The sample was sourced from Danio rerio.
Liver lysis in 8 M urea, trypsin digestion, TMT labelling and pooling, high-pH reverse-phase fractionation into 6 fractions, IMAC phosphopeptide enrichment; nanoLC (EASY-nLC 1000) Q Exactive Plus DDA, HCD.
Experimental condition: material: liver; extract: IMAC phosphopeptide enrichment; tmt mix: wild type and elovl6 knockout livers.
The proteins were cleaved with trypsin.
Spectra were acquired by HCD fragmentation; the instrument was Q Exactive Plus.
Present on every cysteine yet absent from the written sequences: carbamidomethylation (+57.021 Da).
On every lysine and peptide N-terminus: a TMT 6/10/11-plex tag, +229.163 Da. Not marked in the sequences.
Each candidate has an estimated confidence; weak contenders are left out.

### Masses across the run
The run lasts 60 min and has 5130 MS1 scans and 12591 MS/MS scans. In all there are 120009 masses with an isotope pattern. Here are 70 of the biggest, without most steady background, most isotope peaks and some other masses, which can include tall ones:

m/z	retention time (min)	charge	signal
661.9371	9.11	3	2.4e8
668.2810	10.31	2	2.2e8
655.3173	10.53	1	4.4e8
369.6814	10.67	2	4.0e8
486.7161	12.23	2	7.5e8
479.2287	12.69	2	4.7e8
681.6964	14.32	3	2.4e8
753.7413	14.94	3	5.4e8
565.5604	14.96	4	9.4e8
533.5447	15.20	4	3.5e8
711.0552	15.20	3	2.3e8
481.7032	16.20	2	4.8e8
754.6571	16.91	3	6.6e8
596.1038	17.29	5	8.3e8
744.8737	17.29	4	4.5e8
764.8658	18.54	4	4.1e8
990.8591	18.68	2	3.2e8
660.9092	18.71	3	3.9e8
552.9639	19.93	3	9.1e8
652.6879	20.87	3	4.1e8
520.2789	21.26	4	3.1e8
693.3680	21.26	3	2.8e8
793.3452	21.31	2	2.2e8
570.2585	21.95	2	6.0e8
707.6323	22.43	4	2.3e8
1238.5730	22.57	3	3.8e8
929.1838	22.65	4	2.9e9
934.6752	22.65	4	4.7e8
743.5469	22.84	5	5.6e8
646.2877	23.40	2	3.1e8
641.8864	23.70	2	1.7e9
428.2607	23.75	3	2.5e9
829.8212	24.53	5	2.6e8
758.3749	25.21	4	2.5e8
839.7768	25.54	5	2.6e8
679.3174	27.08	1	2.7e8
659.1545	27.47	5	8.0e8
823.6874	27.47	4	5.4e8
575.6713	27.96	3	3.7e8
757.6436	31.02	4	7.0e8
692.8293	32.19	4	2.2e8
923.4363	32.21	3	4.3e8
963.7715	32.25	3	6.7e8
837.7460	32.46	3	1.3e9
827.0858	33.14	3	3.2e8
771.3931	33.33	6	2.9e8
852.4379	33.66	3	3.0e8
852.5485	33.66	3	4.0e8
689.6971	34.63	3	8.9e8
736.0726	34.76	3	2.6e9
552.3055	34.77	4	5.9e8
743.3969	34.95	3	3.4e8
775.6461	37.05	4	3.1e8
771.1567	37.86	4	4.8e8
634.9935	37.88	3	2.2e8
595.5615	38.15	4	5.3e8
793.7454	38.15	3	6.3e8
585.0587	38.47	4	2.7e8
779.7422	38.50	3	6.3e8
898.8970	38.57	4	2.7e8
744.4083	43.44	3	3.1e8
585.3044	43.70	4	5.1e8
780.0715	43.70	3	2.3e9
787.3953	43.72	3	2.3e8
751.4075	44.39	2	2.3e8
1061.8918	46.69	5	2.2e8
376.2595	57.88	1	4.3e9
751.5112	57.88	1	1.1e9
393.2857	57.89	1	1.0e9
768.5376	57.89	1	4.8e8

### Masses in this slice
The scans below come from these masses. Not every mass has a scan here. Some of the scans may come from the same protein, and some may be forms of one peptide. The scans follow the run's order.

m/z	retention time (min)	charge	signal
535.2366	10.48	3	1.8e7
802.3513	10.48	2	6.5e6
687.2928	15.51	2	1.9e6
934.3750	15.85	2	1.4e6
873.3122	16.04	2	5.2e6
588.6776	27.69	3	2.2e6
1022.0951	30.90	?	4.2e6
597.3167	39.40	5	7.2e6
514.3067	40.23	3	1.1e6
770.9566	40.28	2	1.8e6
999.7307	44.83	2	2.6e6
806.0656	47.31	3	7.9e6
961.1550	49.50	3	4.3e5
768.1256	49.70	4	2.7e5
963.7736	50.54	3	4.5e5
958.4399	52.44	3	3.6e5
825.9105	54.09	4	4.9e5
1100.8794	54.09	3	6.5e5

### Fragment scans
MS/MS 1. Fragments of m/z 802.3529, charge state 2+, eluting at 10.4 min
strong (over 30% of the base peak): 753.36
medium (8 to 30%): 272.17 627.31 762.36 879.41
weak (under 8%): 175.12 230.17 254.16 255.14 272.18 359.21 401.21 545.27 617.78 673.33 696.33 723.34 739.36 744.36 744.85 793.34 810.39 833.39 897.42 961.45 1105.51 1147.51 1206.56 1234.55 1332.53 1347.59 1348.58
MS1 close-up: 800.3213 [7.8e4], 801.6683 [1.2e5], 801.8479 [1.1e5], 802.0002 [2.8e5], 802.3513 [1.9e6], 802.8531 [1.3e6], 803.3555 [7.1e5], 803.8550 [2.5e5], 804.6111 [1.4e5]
Rank 1: EGEQHS[Phospho]PEEPR
Conf.: firm
Runners-up: none
From: Protein capicua homolog (cicb, A0A8M2BKS3)
Assigned peaks:
175.12,y1
230.17,tag ion
254.16,y2-H2O
255.14,y2-NH3
272.17,y2
359.21,b1
401.21,y3
545.27,b3
617.78,b9-H3PO4++
627.31,y5
673.33,b4
696.33,y6-H3PO4
753.36,parent-H3PO4++
793.34,parent-H2O++
810.39,b5
833.39,y7-H3PO4
879.41,b6-H3PO4
961.45,y8-H3PO4
1105.51,b8-H3PO4
1147.51,y10-H3PO4
1234.55,b9-H3PO4
1332.53,b9

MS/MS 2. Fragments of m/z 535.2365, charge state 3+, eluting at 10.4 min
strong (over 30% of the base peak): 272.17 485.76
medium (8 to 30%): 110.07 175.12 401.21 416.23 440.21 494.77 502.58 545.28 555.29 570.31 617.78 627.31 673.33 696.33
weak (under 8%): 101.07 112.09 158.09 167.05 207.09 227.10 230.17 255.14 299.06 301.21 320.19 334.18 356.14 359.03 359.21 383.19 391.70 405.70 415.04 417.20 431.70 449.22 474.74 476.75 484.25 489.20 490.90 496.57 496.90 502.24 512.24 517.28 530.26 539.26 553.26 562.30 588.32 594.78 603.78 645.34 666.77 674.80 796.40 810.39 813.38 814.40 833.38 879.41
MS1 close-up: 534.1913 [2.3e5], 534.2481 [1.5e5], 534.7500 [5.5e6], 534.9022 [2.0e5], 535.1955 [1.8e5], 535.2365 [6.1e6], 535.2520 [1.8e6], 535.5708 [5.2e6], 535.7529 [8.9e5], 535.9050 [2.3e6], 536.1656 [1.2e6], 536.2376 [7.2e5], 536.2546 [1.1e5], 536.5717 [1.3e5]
The same neutral mass as scan 1, at another charge and at about the same time. Shared peaks include that scan's b1, b3, b4, b5, y1, y2, y3 and y5.
Rank 1: EGEQHS[Phospho]PEEPR
Conf.: firm
Runners-up: none
From: Protein capicua homolog (cicb, A0A8M2BKS3)
Assigned peaks:
101.07,Imm-Q
110.07,Imm-H
112.09,Imm-R-NH3
158.09,y1-NH3
175.12,y1
227.10,internal-PE
230.17,tag ion
255.14,y2-NH3
272.17,y2
356.14,internal-PEE
359.21,b1
401.21,y3
405.70,b5++
416.23,b2
417.20,y7-H3PO4++
440.21,b6-H3PO4++
489.20,b6++
502.58,parent-H3PO4+++
512.24,y4-H2O
517.28,a3
530.26,y4
545.28,b3
553.26,b8-H3PO4++
617.78,b9-H3PO4++
627.31,y5
645.34,a4
666.77,b9++
673.33,b4
696.33,y6-H3PO4
810.39,b5
833.38,y7-H3PO4
879.41,b6-H3PO4

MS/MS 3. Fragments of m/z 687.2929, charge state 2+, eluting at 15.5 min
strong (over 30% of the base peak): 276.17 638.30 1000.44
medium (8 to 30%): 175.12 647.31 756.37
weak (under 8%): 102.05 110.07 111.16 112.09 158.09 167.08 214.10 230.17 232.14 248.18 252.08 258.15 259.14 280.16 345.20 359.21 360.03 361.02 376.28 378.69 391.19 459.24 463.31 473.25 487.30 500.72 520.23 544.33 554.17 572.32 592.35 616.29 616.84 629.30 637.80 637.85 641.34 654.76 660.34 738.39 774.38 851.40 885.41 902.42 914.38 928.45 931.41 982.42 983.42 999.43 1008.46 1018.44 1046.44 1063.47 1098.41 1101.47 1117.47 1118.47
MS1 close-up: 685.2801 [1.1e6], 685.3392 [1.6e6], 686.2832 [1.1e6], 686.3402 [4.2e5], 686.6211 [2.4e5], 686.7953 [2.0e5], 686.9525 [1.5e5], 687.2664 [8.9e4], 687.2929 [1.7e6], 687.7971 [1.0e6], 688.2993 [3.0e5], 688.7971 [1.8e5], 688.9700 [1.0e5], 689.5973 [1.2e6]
Rank 1: DNLS[Phospho]DEDTR
Conf.: firm
Runners-up: none
From: PPFIA-binding protein 1a (ppfibp1a, A0A0J9YJ57)
Assigned peaks:
102.05,Imm-E
112.09,Imm-R-NH3
158.09,y1-NH3
175.12,y1
230.17,tag ion
258.15,y2-H2O
259.14,y2-NH3
276.17,y2
345.20,b1
391.19,y3
459.24,b2
520.23,y4
544.33,a3
572.32,b3
638.30,parent-H3PO4++
641.34,b4-H3PO4
756.37,b5-H3PO4
885.41,b6-H3PO4
931.41,y8-H3PO4
1000.44,b7-H3PO4
1098.41,b7

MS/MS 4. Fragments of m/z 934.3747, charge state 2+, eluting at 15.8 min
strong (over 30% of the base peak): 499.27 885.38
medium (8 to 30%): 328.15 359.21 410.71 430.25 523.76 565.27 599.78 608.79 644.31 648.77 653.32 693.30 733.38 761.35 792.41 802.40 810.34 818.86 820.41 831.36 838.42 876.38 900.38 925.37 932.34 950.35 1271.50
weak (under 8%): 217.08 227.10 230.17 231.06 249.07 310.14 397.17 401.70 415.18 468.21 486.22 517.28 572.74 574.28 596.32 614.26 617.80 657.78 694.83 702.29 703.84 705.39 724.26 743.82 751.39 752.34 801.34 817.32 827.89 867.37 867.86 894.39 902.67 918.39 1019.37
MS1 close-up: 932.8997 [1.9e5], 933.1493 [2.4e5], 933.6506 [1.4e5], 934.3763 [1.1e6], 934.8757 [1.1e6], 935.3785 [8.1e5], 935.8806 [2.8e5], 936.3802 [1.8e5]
Rank 1: EAS[Phospho]PHSPETSATDDD
Conf.: firm
Runners-up: none
From: PPFIA-binding protein 1a (ppfibp1a, A0A0J9YJ57)
Assigned peaks:
217.08,internal-TD
227.10,internal-PE
230.17,tag ion
231.06,y2-H2O
249.07,y2
310.14,internal-PET-H2O
328.15,internal-PET
359.21,b1
415.18,internal-SPET
430.25,b2
486.22,internal-PETSA
499.27,b3-H3PO4
523.76,b8-H3PO4++
572.74,b8++
574.28,b9-H3PO4++
596.32,b4-H3PO4
614.26,b9-H2O++
617.80,b10-H3PO4++
653.32,b11-H3PO4++
657.78,b10-H2O++
693.30,b11-H2O++
703.84,b12-H3PO4++
724.26,y7
733.38,b5-H3PO4
743.82,b12-H2O++
761.35,b13-H3PO4++
801.34,b13-H2O++
810.34,b13++
818.86,b14-H3PO4++
820.41,b6-H3PO4
831.36,b5
885.38,parent-H3PO4++
900.38,b6-H2O
918.39,b6
925.37,parent-H2O++
932.34,y9-H2O
950.35,y9
1019.37,y10-H2O
1271.50,y12

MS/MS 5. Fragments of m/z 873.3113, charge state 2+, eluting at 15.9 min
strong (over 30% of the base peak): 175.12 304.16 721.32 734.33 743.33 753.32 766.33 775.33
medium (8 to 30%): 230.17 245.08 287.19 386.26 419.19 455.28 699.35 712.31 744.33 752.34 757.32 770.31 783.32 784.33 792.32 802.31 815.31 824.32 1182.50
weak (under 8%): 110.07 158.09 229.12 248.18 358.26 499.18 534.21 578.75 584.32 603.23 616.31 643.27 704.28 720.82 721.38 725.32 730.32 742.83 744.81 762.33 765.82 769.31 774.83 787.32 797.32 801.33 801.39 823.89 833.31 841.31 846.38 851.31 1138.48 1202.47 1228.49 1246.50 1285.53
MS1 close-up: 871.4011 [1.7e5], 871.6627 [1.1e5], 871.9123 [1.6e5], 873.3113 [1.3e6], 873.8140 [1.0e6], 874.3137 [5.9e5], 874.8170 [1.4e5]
Rank 1: GVS[Phospho]EDM[Oxidation]TS[Phospho]DDER
Conf.: good
Runners-up: GVS[Phospho]EDM[Oxidation]T[Phospho]SDDER - speculative
Positional isomers that this scan does not fully resolve.
From: Protein capicua homolog (cicb, A0A8M2BKS3)
Assigned peaks under the best match:
158.09,y1-NH3
175.12,y1
230.17,tag ion
287.19,b1
304.16,y2
358.26,a2
386.26,b2
419.19,y3
455.28,b3-H3PO4
534.21,y4
584.32,b4-H3PO4
603.23,y5-H3PO4
699.35,b5-H3PO4
704.28,y6-H3PO4
797.32,b5
824.32,parent-H3PO4++
841.31,parent-CH4SO++
846.38,b6-H3PO4
851.31,y7-H3PO4

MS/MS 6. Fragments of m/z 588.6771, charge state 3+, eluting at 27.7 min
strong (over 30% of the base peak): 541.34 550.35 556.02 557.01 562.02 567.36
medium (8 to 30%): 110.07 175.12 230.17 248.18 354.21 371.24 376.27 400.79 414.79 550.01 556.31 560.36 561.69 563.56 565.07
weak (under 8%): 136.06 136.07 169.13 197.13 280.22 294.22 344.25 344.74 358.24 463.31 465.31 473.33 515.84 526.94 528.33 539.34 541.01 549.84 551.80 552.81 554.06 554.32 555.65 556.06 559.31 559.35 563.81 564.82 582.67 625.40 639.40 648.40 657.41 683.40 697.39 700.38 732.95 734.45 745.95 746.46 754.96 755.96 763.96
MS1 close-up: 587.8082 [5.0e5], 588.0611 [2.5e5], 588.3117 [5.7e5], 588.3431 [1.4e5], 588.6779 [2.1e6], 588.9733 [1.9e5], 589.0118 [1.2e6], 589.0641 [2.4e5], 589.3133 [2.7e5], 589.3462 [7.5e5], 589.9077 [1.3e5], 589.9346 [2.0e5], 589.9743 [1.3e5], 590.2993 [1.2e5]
Rank 1: KQITTS[Phospho]PVPVR
Conf.: good
Runners-up: none
From: Serine/threonine-protein kinase LATS1 isoform X1 (lats1, A0A8M2B7G4)
Assigned peaks:
175.12,y1
230.17,tag ion
294.22,b1++
354.21,y3-NH3
358.24,b2++
371.24,y3
414.79,b3++
465.31,b4++
515.84,b5++
550.35,b6-H3PO4++
556.02,parent-H3PO4+++
567.36,y5
582.67,parent-H2O+++
648.40,b8-H3PO4++
697.39,b8++
746.46,b10-H3PO4++

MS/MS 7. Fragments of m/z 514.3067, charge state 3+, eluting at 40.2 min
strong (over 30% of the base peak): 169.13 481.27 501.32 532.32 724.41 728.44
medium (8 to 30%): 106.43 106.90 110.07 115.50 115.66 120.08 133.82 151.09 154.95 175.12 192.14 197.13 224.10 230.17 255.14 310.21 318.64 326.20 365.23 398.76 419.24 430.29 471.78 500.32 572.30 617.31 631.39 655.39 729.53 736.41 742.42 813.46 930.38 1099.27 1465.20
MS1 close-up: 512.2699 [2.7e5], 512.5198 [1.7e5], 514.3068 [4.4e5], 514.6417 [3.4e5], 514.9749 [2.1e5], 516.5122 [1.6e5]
Rank 1: VTAPGSAPVLFPR
Conf.: firm
Runners-up: none
From: Uncharacterized protein LOC100332077 isoform 1 precursor (cabz01076234.2, A0AB13A9L4)
Assigned peaks:
120.08,Imm-F
169.13,internal-PV-CO
175.12,y1
197.13,internal-PV
230.17,tag ion
255.14,y2-NH3
310.21,internal-PVL
419.24,y3
430.29,b2
501.32,b3
532.32,y4
631.39,y5
655.39,b5
724.41,b6-H2O
728.44,y6
742.42,b6
813.46,b7

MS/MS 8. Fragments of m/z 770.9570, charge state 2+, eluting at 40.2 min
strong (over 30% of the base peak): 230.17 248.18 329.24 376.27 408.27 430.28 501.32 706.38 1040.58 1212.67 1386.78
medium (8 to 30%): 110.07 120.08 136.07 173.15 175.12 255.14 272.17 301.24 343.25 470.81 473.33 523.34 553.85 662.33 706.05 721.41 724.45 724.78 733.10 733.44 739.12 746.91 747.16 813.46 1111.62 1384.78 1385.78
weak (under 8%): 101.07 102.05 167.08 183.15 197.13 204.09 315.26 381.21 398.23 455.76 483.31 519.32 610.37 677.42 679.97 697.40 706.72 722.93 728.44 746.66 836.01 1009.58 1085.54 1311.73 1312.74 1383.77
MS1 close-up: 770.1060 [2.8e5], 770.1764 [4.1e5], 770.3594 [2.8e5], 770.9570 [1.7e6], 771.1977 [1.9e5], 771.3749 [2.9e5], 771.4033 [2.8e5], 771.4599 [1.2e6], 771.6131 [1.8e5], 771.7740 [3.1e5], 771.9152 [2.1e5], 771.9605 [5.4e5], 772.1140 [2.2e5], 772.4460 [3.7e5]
The same neutral mass as scan 7, at another charge and at about the same time. Recurring here: that scan's b2, b3, b7, y1 and y6.
Rank 1: VTAPGSAPVLFPR
Conf.: firm
Runners-up: none
From: Uncharacterized protein LOC100332077 isoform 1 precursor (cabz01076234.2, A0AB13A9L4)
Assigned peaks:
120.08,Imm-F
175.12,y1
230.17,tag ion
255.14,y2-NH3
272.17,y2
301.24,a1
329.24,b1
430.28,b2
473.33,a3
483.31,b3-H2O
501.32,b3
728.44,y6
813.46,b7
1009.58,b9
1040.58,y10
1111.62,y11
1212.67,y12

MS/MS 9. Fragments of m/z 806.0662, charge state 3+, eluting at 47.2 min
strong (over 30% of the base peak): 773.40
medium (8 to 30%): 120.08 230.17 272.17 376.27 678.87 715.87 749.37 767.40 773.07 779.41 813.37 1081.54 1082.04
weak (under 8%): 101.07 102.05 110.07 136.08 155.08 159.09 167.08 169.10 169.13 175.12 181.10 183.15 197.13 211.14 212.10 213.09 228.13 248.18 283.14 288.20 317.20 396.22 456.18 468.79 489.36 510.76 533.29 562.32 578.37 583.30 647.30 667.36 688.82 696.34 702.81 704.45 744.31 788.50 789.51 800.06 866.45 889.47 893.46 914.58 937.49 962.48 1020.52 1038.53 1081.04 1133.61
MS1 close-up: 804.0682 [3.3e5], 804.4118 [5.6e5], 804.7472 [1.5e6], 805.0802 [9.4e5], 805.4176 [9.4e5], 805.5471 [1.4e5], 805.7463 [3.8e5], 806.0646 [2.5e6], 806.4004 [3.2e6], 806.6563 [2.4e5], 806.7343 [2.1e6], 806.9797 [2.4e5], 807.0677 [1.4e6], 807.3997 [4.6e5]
Rank 1: SM[Oxidation]SETTEPPSVSMGMELK selected as M+1
Conf.: speculative
Runners-up: SECEETSLQHSRLNEVIR - speculative; SMSETTEPPSVSM[Oxidation]GMELK selected as M+1 - speculative; SMSETTEPPSVSMGM[Oxidation]ELK selected as M+1 - speculative
From: Protein capicua homolog (cicb, A0A8M2BKS3), if the peptide is right
Assigned peaks under the best match:
102.05,Imm-E
230.17,tag ion
317.20,b1
376.27,y1
489.36,y2
562.32,y8++
767.40,y12++
800.06,parent-NH3+++
937.49,y6

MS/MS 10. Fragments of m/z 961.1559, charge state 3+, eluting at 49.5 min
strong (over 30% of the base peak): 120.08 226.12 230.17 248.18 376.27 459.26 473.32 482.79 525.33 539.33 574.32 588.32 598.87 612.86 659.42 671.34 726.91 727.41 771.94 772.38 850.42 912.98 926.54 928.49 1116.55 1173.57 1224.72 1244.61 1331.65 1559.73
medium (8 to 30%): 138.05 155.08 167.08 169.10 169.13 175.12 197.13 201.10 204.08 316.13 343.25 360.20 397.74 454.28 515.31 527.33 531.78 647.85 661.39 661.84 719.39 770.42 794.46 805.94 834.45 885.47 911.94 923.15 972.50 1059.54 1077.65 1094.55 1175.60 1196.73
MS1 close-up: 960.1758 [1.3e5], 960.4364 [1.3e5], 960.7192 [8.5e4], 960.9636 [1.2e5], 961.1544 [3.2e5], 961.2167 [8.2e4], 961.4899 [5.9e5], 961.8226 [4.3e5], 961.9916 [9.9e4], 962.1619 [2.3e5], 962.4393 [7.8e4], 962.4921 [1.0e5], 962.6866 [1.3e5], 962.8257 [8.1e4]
Rank 1: ERPLS[Phospho]LGIFPMSAGGSSLTPDVQGR
Conf.: firm
Runners-up: none
From: C-Jun-amino-terminal kinase-interacting protein 4 (spag9a, A0AB32TBI4)
Assigned peaks:
120.08,Imm-F
175.12,y1
230.17,tag ion
316.13,internal-PMS
360.20,y3
397.74,b5-H3PO4++
454.28,b6-H3PO4++
459.26,y4
482.79,b7-H3PO4++
515.31,b2
531.78,b7++
539.33,b8-H3PO4++
588.32,b8++
612.86,b9-H3PO4++
661.39,b10-H3PO4++
661.84,b9++
671.34,y6
726.91,b11-H3PO4++
727.41,b11-H3PO4++ isotope
770.42,b12-H3PO4++
772.38,y7
794.46,b5-H3PO4
805.94,b13-H3PO4++
834.45,b14-H3PO4++
885.47,y8
928.49,parent-H3PO4+++
972.50,y9
1059.54,y10
1077.65,b8-H3PO4
1116.55,y11
1173.57,y12
1224.72,b9-H3PO4
1244.61,y13
1331.65,y14
1559.73,y16

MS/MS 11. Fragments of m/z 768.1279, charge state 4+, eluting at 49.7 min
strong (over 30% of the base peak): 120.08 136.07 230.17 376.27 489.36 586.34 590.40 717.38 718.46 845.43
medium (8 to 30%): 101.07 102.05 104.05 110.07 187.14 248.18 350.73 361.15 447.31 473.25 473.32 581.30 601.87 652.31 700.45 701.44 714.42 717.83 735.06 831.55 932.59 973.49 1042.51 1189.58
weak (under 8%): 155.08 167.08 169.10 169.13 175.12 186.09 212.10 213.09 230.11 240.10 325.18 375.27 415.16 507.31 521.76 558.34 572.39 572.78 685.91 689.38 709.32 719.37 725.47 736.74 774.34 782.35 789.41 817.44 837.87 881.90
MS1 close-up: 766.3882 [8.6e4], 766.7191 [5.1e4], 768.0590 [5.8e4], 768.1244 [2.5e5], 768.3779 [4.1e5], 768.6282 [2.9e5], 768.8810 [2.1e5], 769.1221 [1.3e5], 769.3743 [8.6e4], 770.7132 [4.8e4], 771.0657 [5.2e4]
Rank 1: DQLMQQS[Phospho]FNMEQANYTIQTLK
Conf.: firm
Runners-up: none
From: Charged multivesicular body protein 5 (chmp5, Q7T339)
Assigned peaks:
101.07,Imm-Q
102.05,Imm-E
104.05,Imm-M
120.08,Imm-F
136.07,Imm-Y
186.09,internal-AN
212.10,internal-QT-H2O
230.11,internal-QT
230.17,tag ion
350.73,y4-H2O++
376.27,y1
473.25,b2
489.36,y2
558.34,a3
572.39,y3-H2O
586.34,b3
590.40,y3
689.38,a4
700.45,y4-H2O
701.44,y4-NH3
717.38,b4
718.46,y4
817.44,a5
831.55,y5
845.43,b5
932.59,y6
973.49,b6
1042.51,b7-H3PO4
1189.58,b8-H3PO4

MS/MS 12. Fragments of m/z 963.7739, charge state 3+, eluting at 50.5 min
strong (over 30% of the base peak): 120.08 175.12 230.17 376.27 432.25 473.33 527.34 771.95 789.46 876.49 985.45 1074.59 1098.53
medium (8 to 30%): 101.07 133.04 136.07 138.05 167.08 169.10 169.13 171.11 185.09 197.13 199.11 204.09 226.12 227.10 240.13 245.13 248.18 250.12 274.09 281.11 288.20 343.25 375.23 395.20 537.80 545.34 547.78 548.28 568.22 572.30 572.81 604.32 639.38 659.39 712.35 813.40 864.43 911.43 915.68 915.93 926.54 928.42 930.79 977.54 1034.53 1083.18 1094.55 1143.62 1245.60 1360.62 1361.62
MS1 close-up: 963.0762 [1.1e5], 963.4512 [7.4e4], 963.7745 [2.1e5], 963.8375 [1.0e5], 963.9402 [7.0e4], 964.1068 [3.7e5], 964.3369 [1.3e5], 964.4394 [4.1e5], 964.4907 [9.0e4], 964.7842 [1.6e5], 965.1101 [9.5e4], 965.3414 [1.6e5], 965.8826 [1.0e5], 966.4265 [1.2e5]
Rank 1: AM[Oxidation]TYTN[Deamidated]GLFDCQS[Phospho]PTSPFLGSIR
Conf.: good
Runners-up: none
From: PPFIA-binding protein 1a (ppfibp1a, A0A0J9YJ57)
Assigned peaks:
101.07,Imm-Q
120.08,Imm-F
133.04,Imm-C(cam)
136.07,Imm-Y
167.08,internal-SP-H2O
171.11,internal-GL
175.12,y1
185.09,internal-SP
199.11,internal-PT
230.17,tag ion
245.13,internal-PF
288.20,y2
375.23,y3
432.25,y4
537.80,y10++
545.34,y5
572.30,y11-H3PO4++
712.35,b4
789.46,y7
813.40,b5
864.43,b6-CH4SO
876.49,y8
928.42,b6
977.54,y9
985.45,b7
1034.53,b8-CH4SO
1074.59,y10
1098.53,b8
1143.62,y11-H3PO4
1245.60,b9
1360.62,b10
1361.62,b10 isotope

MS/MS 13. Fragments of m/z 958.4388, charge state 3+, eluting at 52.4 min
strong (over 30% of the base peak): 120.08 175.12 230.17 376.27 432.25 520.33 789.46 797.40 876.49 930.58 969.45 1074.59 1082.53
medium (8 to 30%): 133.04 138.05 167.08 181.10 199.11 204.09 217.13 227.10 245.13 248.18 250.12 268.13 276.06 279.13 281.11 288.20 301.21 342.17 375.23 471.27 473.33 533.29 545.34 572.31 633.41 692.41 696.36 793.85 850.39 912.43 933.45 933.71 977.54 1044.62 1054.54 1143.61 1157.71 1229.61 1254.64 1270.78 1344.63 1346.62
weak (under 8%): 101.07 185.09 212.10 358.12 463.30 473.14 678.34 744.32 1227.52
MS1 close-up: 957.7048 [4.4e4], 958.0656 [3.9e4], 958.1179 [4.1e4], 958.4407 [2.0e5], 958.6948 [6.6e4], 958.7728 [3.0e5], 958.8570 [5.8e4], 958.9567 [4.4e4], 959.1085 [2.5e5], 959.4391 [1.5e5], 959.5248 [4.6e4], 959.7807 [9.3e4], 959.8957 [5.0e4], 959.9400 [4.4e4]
Compared with scan 12, this peptide measures about 16.01 Da lighter. Recurring here: scan 12's y1, y2, y3, y5, y7, y8, y9 and y10. Moved by the same mass: that scan's b4 to 696.36, b5 to 797.40, b6 to 912.43, b7 to 969.45, b8 to 1082.53.
Rank 1: AMTYTN[Deamidated]GLFDCQS[Phospho]PTSPFLGSIR
Conf.: good
Runners-up: none
From: PPFIA-binding protein 1a (ppfibp1a, A0A0J9YJ57)
Assigned peaks:
101.07,Imm-Q
120.08,Imm-F
133.04,Imm-C(cam)
167.08,internal-SP-H2O
175.12,y1
181.10,internal-PT-H2O
185.09,internal-SP
199.11,internal-PT
217.13,internal-PF-CO
230.17,tag ion
245.13,internal-PF
276.06,internal-DC
288.20,y2
301.21,b1
375.23,y3
533.29,b3
545.34,y5
572.31,y11-H3PO4++
678.34,b4-H2O
692.41,y6
696.36,b4
789.46,y7
797.40,b5
876.49,y8
912.43,b6
969.45,b7
977.54,y9
1054.54,a8
1074.59,y10
1082.53,b8
1143.61,y11-H3PO4
1229.61,b9
1344.63,b10

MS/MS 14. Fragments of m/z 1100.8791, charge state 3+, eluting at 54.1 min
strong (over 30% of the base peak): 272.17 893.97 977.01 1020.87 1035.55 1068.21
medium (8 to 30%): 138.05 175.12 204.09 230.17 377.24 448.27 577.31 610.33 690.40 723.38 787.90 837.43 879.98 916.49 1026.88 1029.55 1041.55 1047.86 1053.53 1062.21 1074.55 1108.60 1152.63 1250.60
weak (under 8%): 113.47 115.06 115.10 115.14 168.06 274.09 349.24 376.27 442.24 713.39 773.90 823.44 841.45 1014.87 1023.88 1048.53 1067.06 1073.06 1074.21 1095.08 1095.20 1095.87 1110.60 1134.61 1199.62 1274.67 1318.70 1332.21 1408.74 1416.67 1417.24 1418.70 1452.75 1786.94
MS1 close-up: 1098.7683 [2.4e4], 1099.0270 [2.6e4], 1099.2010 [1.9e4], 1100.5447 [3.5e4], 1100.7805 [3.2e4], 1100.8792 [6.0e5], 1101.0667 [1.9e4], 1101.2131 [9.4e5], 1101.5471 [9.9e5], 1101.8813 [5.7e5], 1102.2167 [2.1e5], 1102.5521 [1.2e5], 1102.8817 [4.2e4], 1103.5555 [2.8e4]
Rank 1: FAELPEFRPEEVLPS[Phospho]PTLQSLATS[Phospho]PR
Conf.: good
Runners-up: none
From: Protein capicua homolog (cicb, A0A8M2BKS3)
Assigned peaks:
175.12,y1
230.17,tag ion
272.17,y2
349.24,a1
377.24,b1
442.24,y4-H3PO4
448.27,b2
577.31,b3
610.33,b8++
690.40,b4
713.39,y7-H3PO4
723.38,b10++
787.90,b11++
837.43,b12++
841.45,y8-H3PO4
893.97,b13++
916.49,b6
977.01,b15-H3PO4++
1068.21,parent-H3PO4+++
1095.20,parent-NH3+++
1152.63,y11-H3PO4
1250.60,y11
1332.21,b22-H3PO4++
1416.67,y13-H3PO4
1786.94,b13

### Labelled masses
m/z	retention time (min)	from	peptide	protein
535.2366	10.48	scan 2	EGEQHS[Phospho]PEEPR	cicb
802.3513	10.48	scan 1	EGEQHS[Phospho]PEEPR	cicb
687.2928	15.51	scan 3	DNLS[Phospho]DEDTR	ppfibp1a
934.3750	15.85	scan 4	EAS[Phospho]PHSPETSATDDD	ppfibp1a
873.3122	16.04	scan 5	GVS[Phospho]EDM[Oxidation]TS[Phospho]DDER (site uncertain)	cicb
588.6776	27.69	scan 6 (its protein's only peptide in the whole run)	KQITTS[Phospho]PVPVR	lats1 (rests on one peptide)
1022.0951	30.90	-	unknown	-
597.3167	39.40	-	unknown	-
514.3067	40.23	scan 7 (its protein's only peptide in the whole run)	VTAPGSAPVLFPR	Uncharacterized protein LOC100332077 isoform 1 precursor (A0AB13A9L4) (rests on one peptide)
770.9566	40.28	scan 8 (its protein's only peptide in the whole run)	VTAPGSAPVLFPR	Uncharacterized protein LOC100332077 isoform 1 precursor (A0AB13A9L4) (rests on one peptide)
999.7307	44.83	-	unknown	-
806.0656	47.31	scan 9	SM[Oxidation]SETTEPPSVSMGMELK selected as M+1 (only a guess)	cicb, if the peptide is right
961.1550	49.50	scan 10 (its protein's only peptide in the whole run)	ERPLS[Phospho]LGIFPMSAGGSSLTPDVQGR	spag9a (rests on one peptide)
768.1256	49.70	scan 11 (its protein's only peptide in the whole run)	DQLMQQS[Phospho]FNMEQANYTIQTLK	chmp5 (rests on one peptide)
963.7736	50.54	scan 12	AM[Oxidation]TYTN[Deamidated]GLFDCQS[Phospho]PTSPFLGSIR	ppfibp1a
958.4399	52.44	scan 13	AMTYTN[Deamidated]GLFDCQS[Phospho]PTSPFLGSIR	ppfibp1a
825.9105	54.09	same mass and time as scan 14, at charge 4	FAELPEFRPEEVLPS[Phospho]PTLQSLATS[Phospho]PR	cicb
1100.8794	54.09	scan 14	FAELPEFRPEEVLPS[Phospho]PTLQSLATS[Phospho]PR	cicb

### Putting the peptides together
- Scans 1, 2, 5 and 14: 3 peptides of Protein capicua homolog (cicb, A0A8M2BKS3). These scans cover residues 1578-1589, 2412-2437 and 2612-2622 of its 2632 residues. Scan 9 may belong here too.
- Scans 3, 4, 12 and 13: 3 peptides of PPFIA-binding protein 1a (ppfibp1a, A0A0J9YJ57). These scans cover residues 25-47, 315-323 and 866-880 of its 880 residues.